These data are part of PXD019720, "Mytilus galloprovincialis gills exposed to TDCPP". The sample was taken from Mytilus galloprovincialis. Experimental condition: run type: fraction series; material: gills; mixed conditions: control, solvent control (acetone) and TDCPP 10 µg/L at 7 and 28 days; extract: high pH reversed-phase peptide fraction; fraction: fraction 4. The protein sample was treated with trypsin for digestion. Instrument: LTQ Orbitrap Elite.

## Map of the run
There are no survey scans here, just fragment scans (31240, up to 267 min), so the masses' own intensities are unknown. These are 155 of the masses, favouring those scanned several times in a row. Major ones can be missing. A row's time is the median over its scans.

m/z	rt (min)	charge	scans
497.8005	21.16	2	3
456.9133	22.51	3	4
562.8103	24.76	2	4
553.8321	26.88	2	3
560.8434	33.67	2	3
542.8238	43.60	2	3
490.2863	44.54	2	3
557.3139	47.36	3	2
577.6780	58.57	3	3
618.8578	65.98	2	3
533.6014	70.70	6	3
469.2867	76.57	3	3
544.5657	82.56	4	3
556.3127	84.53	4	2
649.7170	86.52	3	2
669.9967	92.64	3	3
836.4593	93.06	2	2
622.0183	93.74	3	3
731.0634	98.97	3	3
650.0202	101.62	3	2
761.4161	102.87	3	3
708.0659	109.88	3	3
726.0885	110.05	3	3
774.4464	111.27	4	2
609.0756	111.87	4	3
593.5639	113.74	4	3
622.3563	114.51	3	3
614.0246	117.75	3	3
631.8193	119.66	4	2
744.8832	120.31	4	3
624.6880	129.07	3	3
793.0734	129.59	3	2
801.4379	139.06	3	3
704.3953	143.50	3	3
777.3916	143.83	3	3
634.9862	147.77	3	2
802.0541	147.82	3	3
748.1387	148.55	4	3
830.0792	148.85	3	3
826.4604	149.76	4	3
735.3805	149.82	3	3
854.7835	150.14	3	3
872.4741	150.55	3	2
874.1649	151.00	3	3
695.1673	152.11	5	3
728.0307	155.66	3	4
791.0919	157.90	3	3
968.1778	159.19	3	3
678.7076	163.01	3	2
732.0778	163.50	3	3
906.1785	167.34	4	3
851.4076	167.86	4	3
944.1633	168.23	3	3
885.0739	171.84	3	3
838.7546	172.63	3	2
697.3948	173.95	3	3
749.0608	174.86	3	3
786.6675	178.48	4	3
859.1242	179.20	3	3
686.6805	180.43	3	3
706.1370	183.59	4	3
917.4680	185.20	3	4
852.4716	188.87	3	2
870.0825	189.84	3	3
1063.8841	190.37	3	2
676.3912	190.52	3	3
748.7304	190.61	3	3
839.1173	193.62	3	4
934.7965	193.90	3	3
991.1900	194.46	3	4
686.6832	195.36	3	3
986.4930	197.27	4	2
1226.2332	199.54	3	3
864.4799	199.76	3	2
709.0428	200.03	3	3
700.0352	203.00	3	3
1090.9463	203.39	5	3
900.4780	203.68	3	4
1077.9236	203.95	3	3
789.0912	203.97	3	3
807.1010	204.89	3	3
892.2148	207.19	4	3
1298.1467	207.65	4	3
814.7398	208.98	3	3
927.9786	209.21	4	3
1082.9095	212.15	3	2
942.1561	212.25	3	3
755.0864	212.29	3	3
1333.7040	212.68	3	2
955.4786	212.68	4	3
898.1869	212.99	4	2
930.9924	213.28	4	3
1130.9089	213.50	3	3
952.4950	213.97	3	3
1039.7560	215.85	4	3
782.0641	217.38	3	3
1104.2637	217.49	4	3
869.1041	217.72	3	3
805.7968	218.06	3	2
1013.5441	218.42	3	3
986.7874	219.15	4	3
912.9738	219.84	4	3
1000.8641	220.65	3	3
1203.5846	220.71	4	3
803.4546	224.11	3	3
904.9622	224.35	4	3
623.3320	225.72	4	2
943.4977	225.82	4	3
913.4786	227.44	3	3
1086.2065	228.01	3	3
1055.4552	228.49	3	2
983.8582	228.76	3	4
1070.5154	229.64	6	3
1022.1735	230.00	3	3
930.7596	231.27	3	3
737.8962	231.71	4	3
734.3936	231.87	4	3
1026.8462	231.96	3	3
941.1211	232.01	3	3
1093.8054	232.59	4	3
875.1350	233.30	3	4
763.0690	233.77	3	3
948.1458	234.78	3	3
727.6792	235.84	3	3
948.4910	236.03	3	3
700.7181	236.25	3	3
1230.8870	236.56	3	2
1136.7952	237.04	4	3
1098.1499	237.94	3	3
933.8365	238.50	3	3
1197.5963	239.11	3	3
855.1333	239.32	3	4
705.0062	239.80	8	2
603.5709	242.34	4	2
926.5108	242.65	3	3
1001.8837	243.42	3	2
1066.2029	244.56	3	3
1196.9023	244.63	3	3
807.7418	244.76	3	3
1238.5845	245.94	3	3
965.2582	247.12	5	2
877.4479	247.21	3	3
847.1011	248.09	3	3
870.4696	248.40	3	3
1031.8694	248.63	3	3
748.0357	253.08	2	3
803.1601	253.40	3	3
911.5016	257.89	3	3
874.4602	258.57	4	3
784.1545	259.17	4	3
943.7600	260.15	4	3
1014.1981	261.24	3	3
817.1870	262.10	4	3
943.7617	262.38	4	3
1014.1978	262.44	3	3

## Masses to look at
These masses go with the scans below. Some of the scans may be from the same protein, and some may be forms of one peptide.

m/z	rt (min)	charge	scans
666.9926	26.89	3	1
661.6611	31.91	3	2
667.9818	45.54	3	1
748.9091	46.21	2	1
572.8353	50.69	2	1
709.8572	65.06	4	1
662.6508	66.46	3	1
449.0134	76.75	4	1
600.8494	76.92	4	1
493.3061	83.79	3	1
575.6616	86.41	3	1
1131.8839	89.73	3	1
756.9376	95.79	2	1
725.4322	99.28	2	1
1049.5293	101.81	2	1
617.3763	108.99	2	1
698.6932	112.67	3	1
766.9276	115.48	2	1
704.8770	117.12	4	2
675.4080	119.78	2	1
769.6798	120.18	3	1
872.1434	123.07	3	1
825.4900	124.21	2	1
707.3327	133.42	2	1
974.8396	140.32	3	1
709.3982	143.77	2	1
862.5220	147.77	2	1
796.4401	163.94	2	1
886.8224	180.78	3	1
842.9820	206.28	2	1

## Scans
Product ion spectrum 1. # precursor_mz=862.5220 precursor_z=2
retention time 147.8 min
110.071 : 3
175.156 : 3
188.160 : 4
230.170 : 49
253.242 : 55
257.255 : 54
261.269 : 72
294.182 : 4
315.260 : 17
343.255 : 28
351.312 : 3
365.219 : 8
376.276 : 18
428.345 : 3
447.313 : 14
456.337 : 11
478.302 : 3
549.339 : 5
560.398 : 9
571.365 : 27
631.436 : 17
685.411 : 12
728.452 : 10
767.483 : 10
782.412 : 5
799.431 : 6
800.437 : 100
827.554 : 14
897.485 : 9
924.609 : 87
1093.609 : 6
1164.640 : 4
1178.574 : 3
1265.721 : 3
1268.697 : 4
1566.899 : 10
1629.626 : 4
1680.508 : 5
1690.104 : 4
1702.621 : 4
Fragment annotation:
mz,ion
230.170,whole tag
294.182,int(PPV)
315.260,a1
343.255,b1
365.219,int(PPVA)
376.276,y1
428.345,a2
447.313,y2
456.337,b2
478.302,int(PPVAL)
549.339,int(PPVALA)
560.398,y3
571.365,b3
631.436,y4
685.411,b4
800.437,b5
827.554,y6
897.485,b6
924.609,y7
1093.609,b8
1164.640,b9
1268.697,y10
Assignment: [+229.1629]-LLDNDPPVALAK[+229.1629] (0.99)
Protein: Protein disulfide-isomerase (MGAL_10B041861, A0A8B6G1S8)

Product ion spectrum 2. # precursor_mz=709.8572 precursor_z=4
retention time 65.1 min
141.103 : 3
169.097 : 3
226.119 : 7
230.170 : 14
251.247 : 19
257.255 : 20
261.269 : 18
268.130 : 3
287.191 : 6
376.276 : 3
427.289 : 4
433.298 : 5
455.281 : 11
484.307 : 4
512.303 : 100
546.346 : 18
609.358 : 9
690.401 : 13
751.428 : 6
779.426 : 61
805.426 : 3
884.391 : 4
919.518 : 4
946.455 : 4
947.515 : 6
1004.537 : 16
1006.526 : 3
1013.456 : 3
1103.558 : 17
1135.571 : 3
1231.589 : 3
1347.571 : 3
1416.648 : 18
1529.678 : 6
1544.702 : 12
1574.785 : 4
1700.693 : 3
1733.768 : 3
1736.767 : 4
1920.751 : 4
Fragment annotation:
mz,ion
141.103,int(PA-CO)
169.097,int(PA)
226.119,int(PAG)
230.170,whole tag
268.130,int(GPP[+15.9949])
287.191,b1
376.276,y1
427.289,a3
433.298,y2
455.281,b3
484.307,a4
512.303,b4
546.346,y3
609.358,b5
690.401,y5
751.428,a7
779.426,b7
805.426,y6
919.518,a9
947.515,b9
1004.537,b10
1103.558,y9
1135.571,b11
Assignment: [+229.1629]-GPAGPP[+15.9949]GPAGMQGEAGRP[+15.9949]GQDGSP[+15.9949]GK[+229.1629] (0.75) or another sequence or form (0.25)
Protein: Collagen, type II, alpha (MGAL_10B034337, A0A8B6FD83), if the peptide is right

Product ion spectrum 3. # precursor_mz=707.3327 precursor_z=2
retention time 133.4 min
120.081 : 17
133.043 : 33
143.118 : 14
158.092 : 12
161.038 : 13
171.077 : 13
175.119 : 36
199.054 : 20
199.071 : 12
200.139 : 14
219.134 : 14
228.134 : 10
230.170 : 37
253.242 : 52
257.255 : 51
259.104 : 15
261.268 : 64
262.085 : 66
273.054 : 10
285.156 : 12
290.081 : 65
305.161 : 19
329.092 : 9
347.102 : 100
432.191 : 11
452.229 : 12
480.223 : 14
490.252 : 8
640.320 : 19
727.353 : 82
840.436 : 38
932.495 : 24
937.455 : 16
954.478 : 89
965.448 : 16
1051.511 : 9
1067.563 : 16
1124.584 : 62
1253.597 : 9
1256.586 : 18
Fragment annotation:
mz,ion
120.081,immonium F
133.043,a1
158.092,y1-NH3
175.119,y1
200.139,int(IN-CO)
228.134,int(IN)
259.104,int(SGN)
262.085,a2
285.156,int(GIN)
290.081,b2
305.161,y2-NH3
329.092,b3-H2O
347.102,b3
452.229,y3-NH3
640.320,y5
727.353,y6
840.436,y7
937.455,y8-NH3
954.478,y8
1067.563,y9
1124.584,y10
Assignment: C[+57.0215]EGINISGNFFR (0.99)
Protein: Large ribosomal subunit protein uL13 (MGAL_10B071448, A0A8B6G7J5)

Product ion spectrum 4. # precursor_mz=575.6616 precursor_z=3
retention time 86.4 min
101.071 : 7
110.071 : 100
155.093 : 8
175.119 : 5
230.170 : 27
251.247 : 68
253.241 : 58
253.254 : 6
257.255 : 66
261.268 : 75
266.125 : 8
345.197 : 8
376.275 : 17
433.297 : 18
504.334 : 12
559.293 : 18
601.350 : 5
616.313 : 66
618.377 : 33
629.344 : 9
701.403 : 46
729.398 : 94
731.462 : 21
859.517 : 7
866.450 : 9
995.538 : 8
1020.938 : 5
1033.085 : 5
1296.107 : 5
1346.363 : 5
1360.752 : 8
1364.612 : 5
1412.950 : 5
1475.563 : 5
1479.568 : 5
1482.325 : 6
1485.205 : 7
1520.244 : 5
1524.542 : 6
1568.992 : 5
Fragment annotation:
mz,ion
101.071,immonium Q
110.071,immonium H
230.170,whole tag
266.125,int(HQ)
345.197,b1
376.275,y1
433.297,y2
504.334,y3
559.293,b3
601.350,y4-NH3
616.313,b4
618.377,y4
701.403,a5
729.398,b5
731.462,y5
859.517,y6
866.450,b6
Assignment: [+229.1629]-DVDGLHQINAGK[+229.1629] (0.99)
Protein: C-1-tetrahydrofolate synthase, cytoplasmic (MGAL_10B025990, A0A8B6GBK5)

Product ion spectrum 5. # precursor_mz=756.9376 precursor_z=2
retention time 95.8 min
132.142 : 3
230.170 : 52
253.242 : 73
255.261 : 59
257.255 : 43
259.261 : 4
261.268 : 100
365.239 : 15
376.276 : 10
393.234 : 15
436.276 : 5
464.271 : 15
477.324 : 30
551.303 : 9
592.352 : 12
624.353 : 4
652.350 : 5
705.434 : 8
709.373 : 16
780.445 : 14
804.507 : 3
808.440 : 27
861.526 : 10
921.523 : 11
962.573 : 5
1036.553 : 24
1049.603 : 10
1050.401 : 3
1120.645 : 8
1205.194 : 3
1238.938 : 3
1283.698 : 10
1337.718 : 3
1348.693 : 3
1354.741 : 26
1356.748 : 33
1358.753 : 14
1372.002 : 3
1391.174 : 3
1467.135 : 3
Fragment annotation:
mz,ion
230.170,whole tag
365.239,a1
376.276,y1
393.234,b1
436.276,a2
464.271,b2
477.324,y2
551.303,b3
592.352,y3
624.353,a4
652.350,b4
705.434,y4
709.373,b5
780.445,a6
804.507,y5
808.440,b6
861.526,y6
921.523,b7
962.573,y7
1036.553,b8
1049.603,y8
1120.645,y9
Assignment: [+229.1629]-YASTGVIDTK[+229.1629] (0.99)
Protein: Uncharacterized protein (MGAL_10B029697, A0A8B6GZK4)

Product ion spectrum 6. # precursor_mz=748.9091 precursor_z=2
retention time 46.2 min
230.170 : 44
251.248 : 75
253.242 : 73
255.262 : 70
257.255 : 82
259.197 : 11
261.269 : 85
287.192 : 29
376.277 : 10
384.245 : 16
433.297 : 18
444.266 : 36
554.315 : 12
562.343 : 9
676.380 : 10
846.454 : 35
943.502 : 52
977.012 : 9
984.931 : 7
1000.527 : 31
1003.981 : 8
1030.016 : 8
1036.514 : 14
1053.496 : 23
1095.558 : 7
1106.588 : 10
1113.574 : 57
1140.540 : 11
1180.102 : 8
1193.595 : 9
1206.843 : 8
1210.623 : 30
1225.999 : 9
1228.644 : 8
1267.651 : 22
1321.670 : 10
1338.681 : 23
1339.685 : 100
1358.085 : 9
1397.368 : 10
Fragment annotation:
mz,ion
230.170,whole tag
259.197,a1
287.192,b1
376.277,y1
384.245,b2
433.297,y2
554.315,b4
562.343,y3
676.380,y4
846.454,y6
943.502,y7
1000.527,y8
1095.558,y9-H2O
1113.574,y9
1193.595,y10-NH3
1210.623,y10
Assignment: [+229.1629]-GPP[+15.9949]GPP[+15.9949]GNEGK[+229.1629] (0.75) or another sequence or form (0.25)
Protein: Collagen, type II, alpha (MGAL_10B034337, A0A8B6FD83), if the peptide is right

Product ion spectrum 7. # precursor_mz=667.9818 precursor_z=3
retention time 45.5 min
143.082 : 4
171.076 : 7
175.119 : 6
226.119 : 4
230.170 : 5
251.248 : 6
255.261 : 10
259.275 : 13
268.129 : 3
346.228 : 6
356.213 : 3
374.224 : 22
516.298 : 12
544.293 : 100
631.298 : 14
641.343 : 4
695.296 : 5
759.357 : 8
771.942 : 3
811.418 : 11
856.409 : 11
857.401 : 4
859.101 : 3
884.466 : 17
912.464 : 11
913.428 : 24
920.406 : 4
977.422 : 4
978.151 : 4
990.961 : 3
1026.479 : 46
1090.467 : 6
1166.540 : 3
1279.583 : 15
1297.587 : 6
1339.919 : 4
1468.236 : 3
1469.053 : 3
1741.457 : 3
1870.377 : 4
Fragment annotation:
mz,ion
143.082,int(P[+15.9949]G-CO)
171.076,int(P[+15.9949]G)
175.119,y1
226.119,int(PQ)
230.170,whole tag
268.129,int(P[+15.9949]GP)
346.228,a2
356.213,b2-H2O
374.224,b2
516.298,a4
544.293,b4
631.298,y6-CH4SO
641.343,b5
695.296,y6
759.357,y7-CH4SO
811.418,b7
856.409,y8-CH4SO
884.466,a8
912.464,b8
913.428,y9-CH4SO
920.406,y8
977.422,y9
1026.479,y10-CH4SO
1090.467,y10
1297.587,y13-CH4SO
Assignment: [+229.1629]-GSP[+15.9949]GPP[+15.9949]GTP[+15.9949]GPQGM[+15.9949]QGMR (0.40) or [+229.1629]-GSP[+15.9949]GPP[+15.9949]GTP[+15.9949]GPQGMQGM[+15.9949]R (0.35) or another sequence or form (0.25)
Same sequence; the site is what is uncertain.
Protein: Collagen, type II, alpha (MGAL_10B034337, A0A8B6FD83), if the peptide is right

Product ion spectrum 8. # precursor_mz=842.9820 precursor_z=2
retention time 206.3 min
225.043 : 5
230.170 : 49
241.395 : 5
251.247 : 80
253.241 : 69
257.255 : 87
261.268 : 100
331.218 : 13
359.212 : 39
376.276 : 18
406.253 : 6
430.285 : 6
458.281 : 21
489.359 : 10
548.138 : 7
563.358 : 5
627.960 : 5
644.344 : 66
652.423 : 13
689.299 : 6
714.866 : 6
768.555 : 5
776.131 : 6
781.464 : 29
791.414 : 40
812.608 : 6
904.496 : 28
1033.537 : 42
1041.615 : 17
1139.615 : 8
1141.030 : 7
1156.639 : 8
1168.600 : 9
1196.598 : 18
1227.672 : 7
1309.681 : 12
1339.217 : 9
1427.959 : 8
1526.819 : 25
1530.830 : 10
Fragment annotation:
mz,ion
230.170,whole tag
331.218,a1
359.212,b1
376.276,y1
430.285,a2
458.281,b2
489.359,y2
644.344,b4
652.423,y3
781.464,y4
791.414,b5
904.496,b6
1033.537,b7
1041.615,y6
1139.615,y7-NH3
1156.639,y7
1168.600,a8
1196.598,b8
1227.672,y8
1309.681,b9
Assignment: [+229.1629]-EVADFLEYLK[+229.1629] (0.99)
Protein: Protein disulfide-isomerase (MGAL_10B041861, A0A8B6G1S8)

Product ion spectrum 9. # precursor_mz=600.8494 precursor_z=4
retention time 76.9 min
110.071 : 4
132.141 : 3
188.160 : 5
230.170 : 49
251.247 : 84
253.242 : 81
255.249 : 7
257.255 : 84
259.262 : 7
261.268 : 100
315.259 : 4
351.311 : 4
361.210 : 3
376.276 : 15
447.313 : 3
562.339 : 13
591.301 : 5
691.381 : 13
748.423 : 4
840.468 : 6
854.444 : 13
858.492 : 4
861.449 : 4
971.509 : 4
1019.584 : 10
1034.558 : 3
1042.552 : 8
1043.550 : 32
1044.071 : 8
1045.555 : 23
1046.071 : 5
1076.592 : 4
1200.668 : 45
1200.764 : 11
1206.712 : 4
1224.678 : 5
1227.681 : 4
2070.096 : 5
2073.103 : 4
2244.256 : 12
Fragment annotation:
mz,ion
230.170,whole tag
376.276,y1
562.339,y3
691.381,y4
854.444,y5
1019.584,b5
1076.592,b6
Assignment: [+229.1629]-K[+229.1629]ESTDGLK[+229.1629]YEGEK[+229.1629] (0.90)
Protein: Protein disulfide-isomerase (MGAL_10B041861, A0A8B6G1S8)

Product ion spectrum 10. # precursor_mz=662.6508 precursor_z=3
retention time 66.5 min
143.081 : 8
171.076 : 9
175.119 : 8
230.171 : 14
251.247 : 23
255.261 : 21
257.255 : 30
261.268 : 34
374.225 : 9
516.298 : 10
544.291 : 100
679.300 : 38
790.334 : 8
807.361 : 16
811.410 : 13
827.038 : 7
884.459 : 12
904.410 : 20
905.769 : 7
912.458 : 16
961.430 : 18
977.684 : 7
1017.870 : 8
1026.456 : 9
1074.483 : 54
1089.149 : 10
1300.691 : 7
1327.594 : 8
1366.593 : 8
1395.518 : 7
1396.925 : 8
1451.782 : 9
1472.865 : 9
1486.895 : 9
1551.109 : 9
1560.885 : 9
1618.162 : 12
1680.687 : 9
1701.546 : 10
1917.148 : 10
Fragment annotation:
mz,ion
143.081,int(P[+15.9949]G-CO)
171.076,int(P[+15.9949]G)
175.119,y1
230.171,whole tag
374.225,b2
516.298,a4
544.291,b4
679.300,y6
790.334,y7-NH3
807.361,y7
811.410,b7
884.459,a8
904.410,y8
912.458,b8
961.430,y9
1074.483,y10
1327.594,y13-H2O
Assignment: [+229.1629]-GSP[+15.9949]GPP[+15.9949]GTP[+15.9949]GPQGMQGMR (0.70) or another sequence or form (0.30)
Protein: Collagen, type II, alpha (MGAL_10B034337, A0A8B6FD83), if the peptide is right

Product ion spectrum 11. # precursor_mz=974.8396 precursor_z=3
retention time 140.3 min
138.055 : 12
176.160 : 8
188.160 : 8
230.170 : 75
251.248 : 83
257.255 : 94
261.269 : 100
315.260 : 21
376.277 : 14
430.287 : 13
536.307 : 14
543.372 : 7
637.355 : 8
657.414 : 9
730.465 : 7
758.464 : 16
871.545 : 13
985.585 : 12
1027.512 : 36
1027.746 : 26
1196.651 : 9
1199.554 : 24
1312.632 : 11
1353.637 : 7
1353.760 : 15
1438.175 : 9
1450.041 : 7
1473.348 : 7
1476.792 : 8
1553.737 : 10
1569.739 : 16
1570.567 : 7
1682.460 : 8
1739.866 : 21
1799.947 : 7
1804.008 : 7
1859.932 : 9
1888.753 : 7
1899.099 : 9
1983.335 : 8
Fragment annotation:
mz,ion
230.170,whole tag
315.260,a1
376.277,y1
430.287,b2
536.307,y2
543.372,b3
637.355,y3
657.414,b4
730.465,a5
758.464,b5
871.545,b6
985.585,b7
1027.512,y7
1199.554,y9
1312.632,y10
1353.760,b10
1569.739,y13
Assignment: [+229.1629]-ISLNTINRPDGAEIGDGGEFTC[+57.0215]K[+229.1629] (0.99)
Protein: Ig-like domain-containing protein (MGAL_10B063123, A0A8B6C7W9)

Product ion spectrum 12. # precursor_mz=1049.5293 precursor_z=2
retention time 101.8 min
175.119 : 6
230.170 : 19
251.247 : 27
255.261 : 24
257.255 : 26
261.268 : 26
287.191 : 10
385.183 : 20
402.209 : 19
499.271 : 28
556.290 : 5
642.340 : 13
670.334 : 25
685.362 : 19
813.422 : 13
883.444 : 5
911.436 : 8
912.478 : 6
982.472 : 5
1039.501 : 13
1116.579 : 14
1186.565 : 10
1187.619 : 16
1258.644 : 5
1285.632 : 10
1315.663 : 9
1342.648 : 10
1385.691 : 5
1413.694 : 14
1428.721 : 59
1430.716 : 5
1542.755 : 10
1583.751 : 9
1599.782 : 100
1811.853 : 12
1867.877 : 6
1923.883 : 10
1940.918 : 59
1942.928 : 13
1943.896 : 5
Fragment annotation:
mz,ion
175.119,y1
230.170,whole tag
287.191,b1
385.183,y4-NH3
402.209,y4
499.271,b3
556.290,b4
642.340,a5
670.334,b5
685.362,y7
813.422,y9
883.444,a8
911.436,b8
912.478,y10
982.472,b9
1039.501,b10
1116.579,y12
1186.565,b11
1187.619,y13
1258.644,y14
1285.632,b12
1315.663,y15
1342.648,b13
1385.691,a14
1413.694,b14
1428.721,y16
1542.755,y17
1583.751,b16
1599.782,y18
1811.853,y20
Assignment: [+229.1629]-GPDGNP[+15.9949]GAAGFVGAP[+15.9949]GIP[+15.9949]GGR (0.75) or another sequence or form (0.25)
Protein: Collagen, type II, alpha (MGAL_10B034337, A0A8B6FD83), if the peptide is right

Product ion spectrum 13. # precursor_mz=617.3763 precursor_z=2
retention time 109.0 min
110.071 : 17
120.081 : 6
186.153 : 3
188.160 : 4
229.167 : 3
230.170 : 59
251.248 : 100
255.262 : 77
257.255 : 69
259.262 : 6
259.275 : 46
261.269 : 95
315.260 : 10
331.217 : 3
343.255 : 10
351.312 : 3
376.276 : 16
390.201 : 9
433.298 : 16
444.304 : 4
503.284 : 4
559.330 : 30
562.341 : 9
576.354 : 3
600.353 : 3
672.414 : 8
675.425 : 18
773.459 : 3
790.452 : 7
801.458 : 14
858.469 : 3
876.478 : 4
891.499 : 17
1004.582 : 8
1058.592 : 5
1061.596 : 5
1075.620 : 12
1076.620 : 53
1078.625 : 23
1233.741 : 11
Fragment annotation:
mz,ion
230.170,whole tag
315.260,a1
343.255,b1
376.276,y1
433.298,y2
444.304,b2
559.330,b3
562.341,y3
672.414,b4
675.425,y4
773.459,a5
790.452,y5
801.458,b5
891.499,y6
1233.741,precursor
Assignment: [+229.1629]-LTDLEGK[+229.1629] (0.99)
Protein: EF-hand domain-containing protein (MGAL_10B019605, A0A8B6G4C5)

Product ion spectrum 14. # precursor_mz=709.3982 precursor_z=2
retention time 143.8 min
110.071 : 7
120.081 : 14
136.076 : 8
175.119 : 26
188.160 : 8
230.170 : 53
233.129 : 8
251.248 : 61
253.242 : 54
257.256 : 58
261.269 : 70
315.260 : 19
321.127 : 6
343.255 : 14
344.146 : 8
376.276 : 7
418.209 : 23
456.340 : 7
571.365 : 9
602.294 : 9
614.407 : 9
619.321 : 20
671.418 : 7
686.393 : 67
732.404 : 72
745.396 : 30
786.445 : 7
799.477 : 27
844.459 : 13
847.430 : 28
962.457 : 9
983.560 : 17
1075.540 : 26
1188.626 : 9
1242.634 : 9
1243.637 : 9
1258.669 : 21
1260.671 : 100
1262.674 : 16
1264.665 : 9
Fragment annotation:
mz,ion
136.076,immonium Y
175.119,y1
230.170,whole tag
315.260,a1
343.255,b1
344.146,int(IDD)
418.209,y3-NH3
456.340,b2
571.365,b3
602.294,y5-NH3
619.321,y5
686.393,b4
732.404,y6
799.477,b5
847.430,y7
962.457,y8
983.560,b7
1075.540,y9
Assignment: [+229.1629]-IIDDIPSPYR (0.99)
Protein: Ig-like domain-containing protein (MGAL_10B063123, A0A8B6C7W9)

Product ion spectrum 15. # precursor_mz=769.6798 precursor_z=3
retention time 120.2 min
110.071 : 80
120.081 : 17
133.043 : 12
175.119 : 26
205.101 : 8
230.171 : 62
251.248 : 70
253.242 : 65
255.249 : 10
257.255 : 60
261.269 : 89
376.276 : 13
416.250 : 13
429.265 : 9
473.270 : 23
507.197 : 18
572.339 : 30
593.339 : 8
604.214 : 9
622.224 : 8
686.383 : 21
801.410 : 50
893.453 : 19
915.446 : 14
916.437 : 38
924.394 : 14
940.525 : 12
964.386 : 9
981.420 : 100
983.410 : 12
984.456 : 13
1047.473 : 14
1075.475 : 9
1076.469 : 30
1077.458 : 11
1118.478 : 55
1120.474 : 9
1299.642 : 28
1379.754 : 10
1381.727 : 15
Fragment annotation:
mz,ion
110.071,immonium H
120.081,immonium F
133.043,immonium C(cam)
175.119,y1
230.171,whole tag
416.250,b1
473.270,b2
507.197,y4
572.339,b3
604.214,y5-NH3
686.383,b4
801.410,b5
916.437,b6
924.394,y8
964.386,y9-NH3
981.420,y9
1076.469,b7
1118.478,y10
Assignment: [+229.1629]-WGVNDN[+0.9840]C[+57.0215]IHGGFVNC[+57.0215]GDR (0.98)
Protein: alpha-L-fucosidase (MGAL_10B060485, A0A8B6HR56)

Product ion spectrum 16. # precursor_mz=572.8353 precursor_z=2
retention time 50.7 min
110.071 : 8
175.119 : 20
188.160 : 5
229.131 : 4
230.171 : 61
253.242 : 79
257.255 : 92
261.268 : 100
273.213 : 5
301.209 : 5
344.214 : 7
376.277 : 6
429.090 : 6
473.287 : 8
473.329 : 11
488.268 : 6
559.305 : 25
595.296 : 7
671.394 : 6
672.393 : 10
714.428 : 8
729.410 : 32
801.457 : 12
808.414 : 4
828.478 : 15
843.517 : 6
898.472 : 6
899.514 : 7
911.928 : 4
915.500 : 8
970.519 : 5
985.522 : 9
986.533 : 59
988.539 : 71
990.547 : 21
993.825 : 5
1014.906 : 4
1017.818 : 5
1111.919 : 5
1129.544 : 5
Fragment annotation:
mz,ion
175.119,y1
229.131,y2-NH3
230.171,whole tag
344.214,b1
473.287,y5
488.268,b3
559.305,b4
672.393,b5
714.428,y8
729.410,b6
801.457,y9
828.478,b7
899.514,b8
Assignment: [+229.1629]-NSGAIGVAAR (0.99)
Protein: C-1-tetrahydrofolate synthase, cytoplasmic (MGAL_10B025990, A0A8B6GBK5)

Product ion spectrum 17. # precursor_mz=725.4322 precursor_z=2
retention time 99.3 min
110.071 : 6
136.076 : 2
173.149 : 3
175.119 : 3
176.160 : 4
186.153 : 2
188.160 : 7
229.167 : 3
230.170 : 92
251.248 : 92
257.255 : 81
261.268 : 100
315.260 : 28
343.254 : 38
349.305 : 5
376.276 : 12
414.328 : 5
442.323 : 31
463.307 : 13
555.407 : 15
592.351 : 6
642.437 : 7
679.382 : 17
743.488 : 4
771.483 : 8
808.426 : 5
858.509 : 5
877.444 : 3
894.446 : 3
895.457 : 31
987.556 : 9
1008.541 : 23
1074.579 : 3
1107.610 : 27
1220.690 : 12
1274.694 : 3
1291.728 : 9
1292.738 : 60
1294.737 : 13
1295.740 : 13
Fragment annotation:
mz,ion
230.170,whole tag
315.260,a1
343.254,b1
376.276,y1
414.328,a2
442.323,b2
463.307,y2
555.407,b3
592.351,y3
642.437,b4
679.382,y4
743.488,a5
771.483,b5
808.426,y5
858.509,b6
877.444,y6-H2O
895.457,y6
987.556,b7
1008.541,y7
1074.579,b8
1107.610,y8
Assignment: [+229.1629]-IVISESESK[+229.1629] (0.99)
Protein: Armadillo repeat-containing domain-containing protein (MGAL_10B055326, A0A8B6CT71)

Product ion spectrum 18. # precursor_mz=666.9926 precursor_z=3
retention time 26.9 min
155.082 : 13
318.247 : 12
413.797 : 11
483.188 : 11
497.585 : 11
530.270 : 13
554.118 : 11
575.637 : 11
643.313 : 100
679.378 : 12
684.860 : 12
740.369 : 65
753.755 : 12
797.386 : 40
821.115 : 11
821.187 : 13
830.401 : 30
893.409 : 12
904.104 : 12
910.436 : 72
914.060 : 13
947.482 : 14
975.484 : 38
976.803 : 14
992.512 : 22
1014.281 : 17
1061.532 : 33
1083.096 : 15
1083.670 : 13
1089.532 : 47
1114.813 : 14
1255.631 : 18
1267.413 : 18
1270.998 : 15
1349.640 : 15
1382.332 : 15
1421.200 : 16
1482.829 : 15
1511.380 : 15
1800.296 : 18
Fragment annotation:
mz,ion
155.082,int(GP)
530.270,y5
643.313,y6
740.369,y7
797.386,y8
830.401,b6-NH3
893.409,y9-NH3
910.436,y9
975.484,b8
1061.532,a9
1089.532,b9
Assignment: [+229.1629]-RGSMGEAGNP[+15.9949]GPP[+15.9949]GQP[+15.9949]GR (0.40) or another sequence or form (0.60)
Protein: Collagen, type II, alpha (MGAL_10B034337, A0A8B6FD83), if the peptide is right

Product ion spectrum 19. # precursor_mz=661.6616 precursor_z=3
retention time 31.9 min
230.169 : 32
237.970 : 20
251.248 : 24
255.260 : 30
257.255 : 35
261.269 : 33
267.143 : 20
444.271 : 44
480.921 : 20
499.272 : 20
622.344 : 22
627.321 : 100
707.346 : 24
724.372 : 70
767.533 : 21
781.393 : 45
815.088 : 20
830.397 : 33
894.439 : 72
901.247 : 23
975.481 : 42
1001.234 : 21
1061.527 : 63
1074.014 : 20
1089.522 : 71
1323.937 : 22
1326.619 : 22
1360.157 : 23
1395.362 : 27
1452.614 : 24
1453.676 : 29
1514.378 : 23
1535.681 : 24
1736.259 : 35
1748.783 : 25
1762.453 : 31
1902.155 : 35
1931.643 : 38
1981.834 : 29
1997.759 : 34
Fragment annotation:
mz,ion
230.169,whole tag
627.321,y6
707.346,y7-NH3
724.372,y7
781.393,y8
830.397,b6-NH3
894.439,y9
975.481,b8
1061.527,a9
1089.522,b9
Assignment: [+229.1629]-RGSMGEAGNP[+15.9949]GPP[+15.9949]GQPGR (0.20) or [+229.1629]-RGSMGEAGNP[+15.9949]GPPGQP[+15.9949]GR (0.20) or another sequence or form (0.60)
Same sequence; the site is what is uncertain.
Protein: Collagen, type II, alpha (MGAL_10B034337, A0A8B6FD83), if the peptide is right

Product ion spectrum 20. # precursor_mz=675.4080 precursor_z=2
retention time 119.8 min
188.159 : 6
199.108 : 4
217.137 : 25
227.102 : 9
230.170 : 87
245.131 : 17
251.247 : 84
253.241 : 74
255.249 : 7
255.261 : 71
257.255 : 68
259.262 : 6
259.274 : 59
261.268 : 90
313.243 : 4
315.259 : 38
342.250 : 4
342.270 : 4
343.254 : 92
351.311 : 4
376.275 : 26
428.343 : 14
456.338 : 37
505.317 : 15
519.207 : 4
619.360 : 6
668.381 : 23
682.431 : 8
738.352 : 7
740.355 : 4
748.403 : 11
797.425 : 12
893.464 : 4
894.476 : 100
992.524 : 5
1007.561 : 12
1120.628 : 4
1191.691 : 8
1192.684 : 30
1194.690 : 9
Fragment annotation:
mz,ion
230.170,whole tag
315.259,a1
343.254,b1
376.275,y1
428.343,a2
456.338,b2
505.317,y2
519.207,int(PEYE)
668.381,y3
682.431,b4
797.425,y4
894.476,y5
1007.561,y6
Assignment: [+229.1629]-LIPEYEK[+229.1629] (0.99)
Protein: Protein disulfide-isomerase (MGAL_10B041861, A0A8B6G1S8)

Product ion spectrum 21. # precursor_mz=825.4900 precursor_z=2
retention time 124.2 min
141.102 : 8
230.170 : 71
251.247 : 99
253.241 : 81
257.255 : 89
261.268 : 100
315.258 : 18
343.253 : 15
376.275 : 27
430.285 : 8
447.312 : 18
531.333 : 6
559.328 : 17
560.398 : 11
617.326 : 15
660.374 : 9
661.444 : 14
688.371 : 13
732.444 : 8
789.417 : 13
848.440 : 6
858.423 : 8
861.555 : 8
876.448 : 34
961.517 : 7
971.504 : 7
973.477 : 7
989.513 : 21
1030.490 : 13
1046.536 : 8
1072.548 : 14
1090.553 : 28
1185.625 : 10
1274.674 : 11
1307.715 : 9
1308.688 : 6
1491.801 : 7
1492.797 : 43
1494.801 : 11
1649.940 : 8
Fragment annotation:
mz,ion
230.170,whole tag
315.258,a1
343.253,b1
376.275,y1
430.285,b2
447.312,y2
531.333,a3
559.328,b3
560.398,y3
660.374,a4
661.444,y4
688.371,b4
789.417,b5
861.555,y6
876.448,b6
1307.715,y10
Assignment: [+229.1629]-LSEETSITIAK[+229.1629] (0.99)
Protein: Protein disulfide-isomerase (MGAL_10B041861, A0A8B6G1S8)

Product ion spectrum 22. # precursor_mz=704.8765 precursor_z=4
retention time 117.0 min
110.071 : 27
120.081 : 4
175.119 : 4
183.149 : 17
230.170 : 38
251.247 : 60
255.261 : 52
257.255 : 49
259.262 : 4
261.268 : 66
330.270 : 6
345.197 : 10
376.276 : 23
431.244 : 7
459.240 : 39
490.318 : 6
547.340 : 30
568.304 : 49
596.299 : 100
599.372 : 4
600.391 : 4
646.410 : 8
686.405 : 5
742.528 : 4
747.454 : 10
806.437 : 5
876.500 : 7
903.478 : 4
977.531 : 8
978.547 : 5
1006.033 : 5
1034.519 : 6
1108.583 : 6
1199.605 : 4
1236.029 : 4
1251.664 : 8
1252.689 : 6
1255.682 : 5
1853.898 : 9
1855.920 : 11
Fragment annotation:
mz,ion
110.071,immonium H
120.081,immonium F
230.170,whole tag
345.197,b1
376.276,y1
431.244,a2
459.240,b2
490.318,y2
547.340,y3
568.304,a3
596.299,b3
646.410,y4
747.454,y5
806.437,b5
876.500,y6
1006.033,y14(2+)
1108.583,y8
Assignment: [+229.1629]-DNHPIGPEFDK[+229.1629]MTETVGNK[+229.1629] (0.99)
Protein: Ig-like domain-containing protein (MGAL_10B063123, A0A8B6C7W9)

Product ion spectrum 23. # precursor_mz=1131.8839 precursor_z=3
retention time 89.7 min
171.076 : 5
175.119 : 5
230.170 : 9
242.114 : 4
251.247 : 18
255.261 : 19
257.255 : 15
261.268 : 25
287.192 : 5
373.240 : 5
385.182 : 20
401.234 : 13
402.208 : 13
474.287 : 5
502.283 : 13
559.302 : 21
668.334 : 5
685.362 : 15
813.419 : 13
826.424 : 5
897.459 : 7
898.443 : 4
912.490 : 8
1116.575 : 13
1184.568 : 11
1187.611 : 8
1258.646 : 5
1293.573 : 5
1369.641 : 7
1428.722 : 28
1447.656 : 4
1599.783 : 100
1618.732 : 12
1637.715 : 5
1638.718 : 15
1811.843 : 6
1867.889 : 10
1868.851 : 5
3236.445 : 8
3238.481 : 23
Fragment annotation:
mz,ion
171.076,int(P[+15.9949]G)
175.119,y1
230.170,whole tag
242.114,int(P[+15.9949]GA)
287.192,b1
373.240,a2
385.182,y4-NH3
401.234,b2
402.208,y4
474.287,a3
502.283,b3
559.302,b4
668.334,y7-NH3
685.362,y7
813.419,y9
826.424,b7
897.459,b8
912.490,y10
1116.575,y12
1184.568,b11
1187.611,y13
1258.646,y14
1369.641,b14
1428.722,y16
1599.783,y18
1811.843,y20
Assignment: [+229.1629]-GNTGPP[+15.9949]GATGEAGGRGPDGNP[+15.9949]GAAGFVGAP[+15.9949]GIP[+15.9949]GGR (0.70) or another sequence or form (0.30)
Protein: Collagen, type II, alpha (MGAL_10B034337, A0A8B6FD83), if the peptide is right

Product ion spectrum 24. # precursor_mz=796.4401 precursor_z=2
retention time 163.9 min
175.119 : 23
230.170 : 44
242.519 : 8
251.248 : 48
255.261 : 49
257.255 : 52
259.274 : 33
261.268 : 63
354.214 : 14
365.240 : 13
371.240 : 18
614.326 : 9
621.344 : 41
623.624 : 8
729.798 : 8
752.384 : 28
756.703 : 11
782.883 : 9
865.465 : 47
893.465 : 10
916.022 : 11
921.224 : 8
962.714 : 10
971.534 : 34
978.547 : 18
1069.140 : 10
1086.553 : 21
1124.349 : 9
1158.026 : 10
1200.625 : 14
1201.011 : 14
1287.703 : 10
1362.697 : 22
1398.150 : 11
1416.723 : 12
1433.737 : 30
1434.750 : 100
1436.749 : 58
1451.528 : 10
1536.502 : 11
Fragment annotation:
mz,ion
175.119,y1
230.170,whole tag
354.214,y3-NH3
365.240,a1
371.240,y3
614.326,y5
621.344,b3
752.384,b4
865.465,b5
971.534,y8
978.547,b6
1086.553,y9
Assignment: [+229.1629]-YLDMIINEPVR (0.99)
Protein: Lysine--tRNA ligase (MGAL_10B042507, A0A8B6BYC8)

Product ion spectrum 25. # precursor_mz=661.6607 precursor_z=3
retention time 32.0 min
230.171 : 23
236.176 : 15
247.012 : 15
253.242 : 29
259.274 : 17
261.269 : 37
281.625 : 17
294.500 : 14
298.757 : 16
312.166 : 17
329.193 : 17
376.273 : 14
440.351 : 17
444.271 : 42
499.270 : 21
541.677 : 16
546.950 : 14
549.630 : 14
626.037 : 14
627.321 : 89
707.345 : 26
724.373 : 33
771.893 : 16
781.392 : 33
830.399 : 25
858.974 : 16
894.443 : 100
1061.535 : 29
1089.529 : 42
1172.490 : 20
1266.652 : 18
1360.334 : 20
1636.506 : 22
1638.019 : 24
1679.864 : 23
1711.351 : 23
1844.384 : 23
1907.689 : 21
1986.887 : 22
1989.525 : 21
Fragment annotation:
mz,ion
230.171,whole tag
312.166,y3-NH3
329.193,y3
627.321,y6
707.345,y7-NH3
724.373,y7
781.392,y8
830.399,b6-NH3
894.443,y9
1061.535,a9
1089.529,b9
Assignment: [+229.1629]-RGSMGEAGNP[+15.9949]GPP[+15.9949]GQPGR (0.40) or another sequence or form (0.60)
Protein: Collagen, type II, alpha (MGAL_10B034337, A0A8B6FD83), if the peptide is right

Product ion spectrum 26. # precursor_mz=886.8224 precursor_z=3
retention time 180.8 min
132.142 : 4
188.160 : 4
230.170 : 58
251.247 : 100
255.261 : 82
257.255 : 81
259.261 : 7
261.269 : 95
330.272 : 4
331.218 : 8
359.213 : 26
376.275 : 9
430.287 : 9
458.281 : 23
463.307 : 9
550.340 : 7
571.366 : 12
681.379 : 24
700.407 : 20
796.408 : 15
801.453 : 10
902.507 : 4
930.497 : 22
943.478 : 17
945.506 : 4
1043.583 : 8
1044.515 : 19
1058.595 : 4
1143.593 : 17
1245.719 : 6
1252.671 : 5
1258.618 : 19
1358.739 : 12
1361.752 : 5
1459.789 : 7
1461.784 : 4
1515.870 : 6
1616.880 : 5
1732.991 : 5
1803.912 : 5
Fragment annotation:
mz,ion
230.170,whole tag
331.218,a1
359.213,b1
376.275,y1
430.287,a2
458.281,b2
463.307,y2
550.340,y3
571.366,b3
681.379,y4
700.407,b4
796.408,y5
801.453,b5
902.507,a6
930.497,b6
943.478,y6
1043.583,b7
1044.515,y7
1143.593,y8
1258.618,y9
1515.870,b9
Assignment: [+229.1629]-EVIETEIK[+229.1629]DVTFDMSSK[+229.1629] (0.99)
Protein: Programmed cell death 6-interacting protein (MGAL_10B068196, A0A8B6D9E3)

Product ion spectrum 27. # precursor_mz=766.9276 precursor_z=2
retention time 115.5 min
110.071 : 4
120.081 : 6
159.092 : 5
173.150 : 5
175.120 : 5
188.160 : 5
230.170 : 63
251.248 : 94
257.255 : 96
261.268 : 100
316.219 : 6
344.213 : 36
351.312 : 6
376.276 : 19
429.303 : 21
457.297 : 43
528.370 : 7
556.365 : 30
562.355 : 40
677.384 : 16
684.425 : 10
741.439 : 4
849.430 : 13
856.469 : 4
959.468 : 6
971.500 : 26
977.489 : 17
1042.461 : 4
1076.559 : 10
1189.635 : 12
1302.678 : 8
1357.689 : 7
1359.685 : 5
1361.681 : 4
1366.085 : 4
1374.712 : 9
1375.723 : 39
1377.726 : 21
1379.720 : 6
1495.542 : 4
Fragment annotation:
mz,ion
159.092,immonium W
230.170,whole tag
316.219,a1
344.213,b1
376.276,y1
429.303,a2
457.297,b2
528.370,a3
556.365,b3
562.355,y2
677.384,y3
684.425,b4
741.439,b5
849.430,y5
856.469,b6
971.500,b7
977.489,y6
1076.559,y7
1189.635,y8
Assignment: [+229.1629]-NLVQGDDWK[+229.1629] (0.99)
Protein: Ig-like domain-containing protein (MGAL_10B063123, A0A8B6C7W9)

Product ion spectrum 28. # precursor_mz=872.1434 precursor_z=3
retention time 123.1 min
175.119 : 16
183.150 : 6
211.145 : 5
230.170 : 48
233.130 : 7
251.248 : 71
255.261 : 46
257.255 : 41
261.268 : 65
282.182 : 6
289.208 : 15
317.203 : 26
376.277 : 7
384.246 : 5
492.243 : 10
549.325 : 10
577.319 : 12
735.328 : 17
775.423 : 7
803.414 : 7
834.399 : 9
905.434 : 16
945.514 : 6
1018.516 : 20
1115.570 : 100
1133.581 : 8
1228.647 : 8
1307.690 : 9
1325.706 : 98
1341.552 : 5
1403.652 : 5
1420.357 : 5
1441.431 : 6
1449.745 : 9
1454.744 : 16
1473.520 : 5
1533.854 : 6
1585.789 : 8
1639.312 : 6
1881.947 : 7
Fragment annotation:
mz,ion
175.119,y1
183.150,int(PL-CO)
211.145,int(PL)
230.170,whole tag
282.182,int(PLA)
289.208,a1
317.203,b1
492.243,y4
549.325,a3
577.319,b3
735.328,y7
775.423,a5
803.414,b5
834.399,y8
905.434,y9
1018.516,y10
1115.570,y11
1228.647,y12
1307.690,y13-H2O
1325.706,y13
1454.744,y14
Assignment: [+229.1629]-SPYPEK[+229.1629]EPLPLAVGGESTER (0.99)
Protein: Dynein heavy chain, axonemal (MGAL_10B040134, A0A8B6GK18)

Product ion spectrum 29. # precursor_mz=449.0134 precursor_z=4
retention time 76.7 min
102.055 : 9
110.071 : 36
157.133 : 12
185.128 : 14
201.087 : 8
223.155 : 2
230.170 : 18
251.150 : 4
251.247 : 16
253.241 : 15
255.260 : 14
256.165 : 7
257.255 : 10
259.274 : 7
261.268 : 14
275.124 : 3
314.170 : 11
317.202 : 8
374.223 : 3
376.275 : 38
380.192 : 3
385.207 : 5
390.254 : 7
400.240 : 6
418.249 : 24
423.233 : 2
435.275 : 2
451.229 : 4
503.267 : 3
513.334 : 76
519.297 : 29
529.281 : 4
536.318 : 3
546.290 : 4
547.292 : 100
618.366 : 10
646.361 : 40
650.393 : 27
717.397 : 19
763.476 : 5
Fragment annotation:
mz,ion
102.055,immonium E
110.071,immonium H
157.133,int(AL-CO)
185.128,int(AL)
201.087,int(AE)
223.155,int(IH-CO)
230.170,whole tag
251.150,int(IH)
256.165,int(ALA)
275.124,int(HH)
314.170,int(LAE)
317.202,b1
376.275,y1
380.192,int(EIH)
385.207,int(ALAE)
390.254,a2
400.240,b2-H2O
418.249,b2
451.229,int(AEIH)
513.334,y2
519.297,a3
529.281,b3-H2O
547.292,b3
618.366,a4
646.361,b4
650.393,y3
717.397,b5
763.476,y4
Assignment: [+229.1629]-STEVALAEIHHK[+229.1629] (0.99)
Protein: Radial spoke head protein 4A (MGAL_10B056313, A0A8B6FT60)

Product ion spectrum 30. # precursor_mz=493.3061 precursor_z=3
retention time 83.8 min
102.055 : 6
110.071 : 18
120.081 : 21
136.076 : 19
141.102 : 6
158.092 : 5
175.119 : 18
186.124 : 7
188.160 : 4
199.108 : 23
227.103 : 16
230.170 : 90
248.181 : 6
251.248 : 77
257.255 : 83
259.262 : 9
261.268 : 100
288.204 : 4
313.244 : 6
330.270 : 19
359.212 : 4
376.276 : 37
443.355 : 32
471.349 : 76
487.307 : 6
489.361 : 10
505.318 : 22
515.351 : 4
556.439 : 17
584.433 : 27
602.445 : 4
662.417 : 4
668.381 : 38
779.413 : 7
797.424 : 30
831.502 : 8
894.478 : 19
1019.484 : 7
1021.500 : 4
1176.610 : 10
Against scan 20, this peptide measures about 128.10 Da heavier. Recurring here: that scan's y1, y2, y3, y4 and y5. Shifted by that mass: that scan's b1 to 471.349 (b2 here), b2 to 584.433 (b3 here).
Fragment annotation:
mz,ion
102.055,immonium E
136.076,immonium Y
230.170,whole tag
330.270,a1
376.276,y1
443.355,a2
471.349,b2
487.307,y2-H2O
505.318,y2
556.439,a3
584.433,b3
668.381,y3
779.413,y4-H2O
797.424,y4
894.478,y5
Assignment: K[+229.1629]LIPEYEK[+229.1629] (0.80) or [+229.1629]-KLIPEYEK[+229.1629] (0.15)
Same sequence; the site is what is uncertain.
Protein: Protein disulfide-isomerase (MGAL_10B041861, A0A8B6G1S8)

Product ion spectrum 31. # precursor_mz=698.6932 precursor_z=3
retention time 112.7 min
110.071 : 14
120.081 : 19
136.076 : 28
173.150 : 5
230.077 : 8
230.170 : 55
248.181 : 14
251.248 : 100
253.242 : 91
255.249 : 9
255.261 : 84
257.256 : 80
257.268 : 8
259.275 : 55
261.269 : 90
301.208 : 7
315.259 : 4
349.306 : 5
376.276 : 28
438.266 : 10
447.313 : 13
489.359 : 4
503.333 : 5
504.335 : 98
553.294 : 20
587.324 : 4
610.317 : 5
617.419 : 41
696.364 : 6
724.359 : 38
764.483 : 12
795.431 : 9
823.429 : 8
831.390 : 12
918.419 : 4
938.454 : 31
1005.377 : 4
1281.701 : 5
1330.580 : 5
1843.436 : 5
Fragment annotation:
mz,ion
110.071,immonium H
120.081,immonium F
136.076,immonium Y
230.170,whole tag
301.208,b1
376.276,y1
438.266,b2
447.313,y2
504.335,y3
553.294,b3
610.317,b4
617.419,y4
696.364,a5
724.359,b5
764.483,y5
795.431,a6
823.429,b6
938.454,b7
1330.580,b10
Assignment: [+229.1629]-AHDGNVDYNDFIGAK[+229.1629] (0.99)
Protein: EF-hand domain-containing protein (MGAL_10B019605, A0A8B6G4C5)

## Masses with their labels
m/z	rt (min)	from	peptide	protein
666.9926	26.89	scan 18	[+229.1629]-RGSMGEAGNP[+15.9949]GPP[+15.9949]GQP[+15.9949]GR (only a guess)	Collagen, type II, alpha (A0A8B6FD83), if the peptide is right
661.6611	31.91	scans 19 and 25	[+229.1629]-RGSMGEAGNP[+15.9949]GPP[+15.9949]GQPGR (only a guess)	Collagen, type II, alpha (A0A8B6FD83), if the peptide is right
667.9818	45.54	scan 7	[+229.1629]-GSP[+15.9949]GPP[+15.9949]GTP[+15.9949]GPQGM[+15.9949]QGMR (only a guess)	Collagen, type II, alpha (A0A8B6FD83), if the peptide is right
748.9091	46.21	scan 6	[+229.1629]-GPP[+15.9949]GPP[+15.9949]GNEGK[+229.1629] (uncertain)	Collagen, type II, alpha (A0A8B6FD83), if the peptide is right
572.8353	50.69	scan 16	[+229.1629]-NSGAIGVAAR	C-1-tetrahydrofolate synthase, cytoplasmic (A0A8B6GBK5)
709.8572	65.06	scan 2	[+229.1629]-GPAGPP[+15.9949]GPAGMQGEAGRP[+15.9949]GQDGSP[+15.9949]GK[+229.1629] (uncertain)	Collagen, type II, alpha (A0A8B6FD83), if the peptide is right
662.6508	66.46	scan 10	[+229.1629]-GSP[+15.9949]GPP[+15.9949]GTP[+15.9949]GPQGMQGMR (uncertain)	Collagen, type II, alpha (A0A8B6FD83), if the peptide is right
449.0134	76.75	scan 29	[+229.1629]-STEVALAEIHHK[+229.1629]	Radial spoke head protein 4A (A0A8B6FT60)
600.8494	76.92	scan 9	[+229.1629]-K[+229.1629]ESTDGLK[+229.1629]YEGEK[+229.1629]	Protein disulfide-isomerase (A0A8B6G1S8)
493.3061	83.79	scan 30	K[+229.1629]LIPEYEK[+229.1629] (site uncertain)	Protein disulfide-isomerase (A0A8B6G1S8)
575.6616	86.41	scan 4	[+229.1629]-DVDGLHQINAGK[+229.1629]	C-1-tetrahydrofolate synthase, cytoplasmic (A0A8B6GBK5)
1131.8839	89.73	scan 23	[+229.1629]-GNTGPP[+15.9949]GATGEAGGRGPDGNP[+15.9949]GAAGFVGAP[+15.9949]GIP[+15.9949]GGR (uncertain)	Collagen, type II, alpha (A0A8B6FD83), if the peptide is right
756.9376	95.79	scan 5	[+229.1629]-YASTGVIDTK[+229.1629]	Uncharacterized protein (A0A8B6GZK4)
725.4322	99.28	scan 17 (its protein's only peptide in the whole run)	[+229.1629]-IVISESESK[+229.1629]	Armadillo repeat-containing domain-containing protein (A0A8B6CT71) (rests on one peptide)
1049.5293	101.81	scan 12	[+229.1629]-GPDGNP[+15.9949]GAAGFVGAP[+15.9949]GIP[+15.9949]GGR (uncertain)	Collagen, type II, alpha (A0A8B6FD83), if the peptide is right
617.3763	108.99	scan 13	[+229.1629]-LTDLEGK[+229.1629]	EF-hand domain-containing protein (A0A8B6G4C5)
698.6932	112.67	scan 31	[+229.1629]-AHDGNVDYNDFIGAK[+229.1629]	EF-hand domain-containing protein (A0A8B6G4C5)
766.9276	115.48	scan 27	[+229.1629]-NLVQGDDWK[+229.1629]	Ig-like domain-containing protein (A0A8B6C7W9)
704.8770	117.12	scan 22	[+229.1629]-DNHPIGPEFDK[+229.1629]MTETVGNK[+229.1629]	Ig-like domain-containing protein (A0A8B6C7W9)
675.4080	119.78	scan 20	[+229.1629]-LIPEYEK[+229.1629]	Protein disulfide-isomerase (A0A8B6G1S8)
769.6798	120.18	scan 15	[+229.1629]-WGVNDN[+0.9840]C[+57.0215]IHGGFVNC[+57.0215]GDR	alpha-L-fucosidase (A0A8B6HR56)
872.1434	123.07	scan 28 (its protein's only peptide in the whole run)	[+229.1629]-SPYPEK[+229.1629]EPLPLAVGGESTER	Dynein heavy chain, axonemal (A0A8B6GK18) (rests on one peptide)
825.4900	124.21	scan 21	[+229.1629]-LSEETSITIAK[+229.1629]	Protein disulfide-isomerase (A0A8B6G1S8)
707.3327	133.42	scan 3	C[+57.0215]EGINISGNFFR	Large ribosomal subunit protein uL13 (A0A8B6G7J5)
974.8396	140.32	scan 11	[+229.1629]-ISLNTINRPDGAEIGDGGEFTC[+57.0215]K[+229.1629]	Ig-like domain-containing protein (A0A8B6C7W9)
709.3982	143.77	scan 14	[+229.1629]-IIDDIPSPYR	Ig-like domain-containing protein (A0A8B6C7W9)
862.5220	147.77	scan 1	[+229.1629]-LLDNDPPVALAK[+229.1629]	Protein disulfide-isomerase (A0A8B6G1S8)
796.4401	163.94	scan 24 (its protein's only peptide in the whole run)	[+229.1629]-YLDMIINEPVR	Lysine--tRNA ligase (A0A8B6BYC8) (rests on one peptide)
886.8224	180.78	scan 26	[+229.1629]-EVIETEIK[+229.1629]DVTFDMSSK[+229.1629]	Programmed cell death 6-interacting protein (A0A8B6D9E3)
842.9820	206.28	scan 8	[+229.1629]-EVADFLEYLK[+229.1629]	Protein disulfide-isomerase (A0A8B6G1S8)

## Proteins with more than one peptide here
- Scans 1, 8, 9, 20, 21 and 30: 6 peptides of Protein disulfide-isomerase (MGAL_10B041861, A0A8B6G1S8). These scans cover residues 51-58, 63-74, 409-419 and 458-480 of its 492 residues.
- Scans 4 and 16: 2 peptides of C-1-tetrahydrofolate synthase, cytoplasmic (MGAL_10B025990, A0A8B6GBK5). These scans cover residues 57-66 and 121-132 of its 933 residues.
- Scans 11, 14, 22 and 27: 4 peptides of Ig-like domain-containing protein (MGAL_10B063123, A0A8B6C7W9). These scans cover residues 24-33, 60-78, 83-105 and 231-239 of its 377 residues.
- Scans 13 and 31: 2 peptides of EF-hand domain-containing protein (MGAL_10B019605, A0A8B6G4C5). These scans cover residues 109-115 and 381-395 of its 803 residues.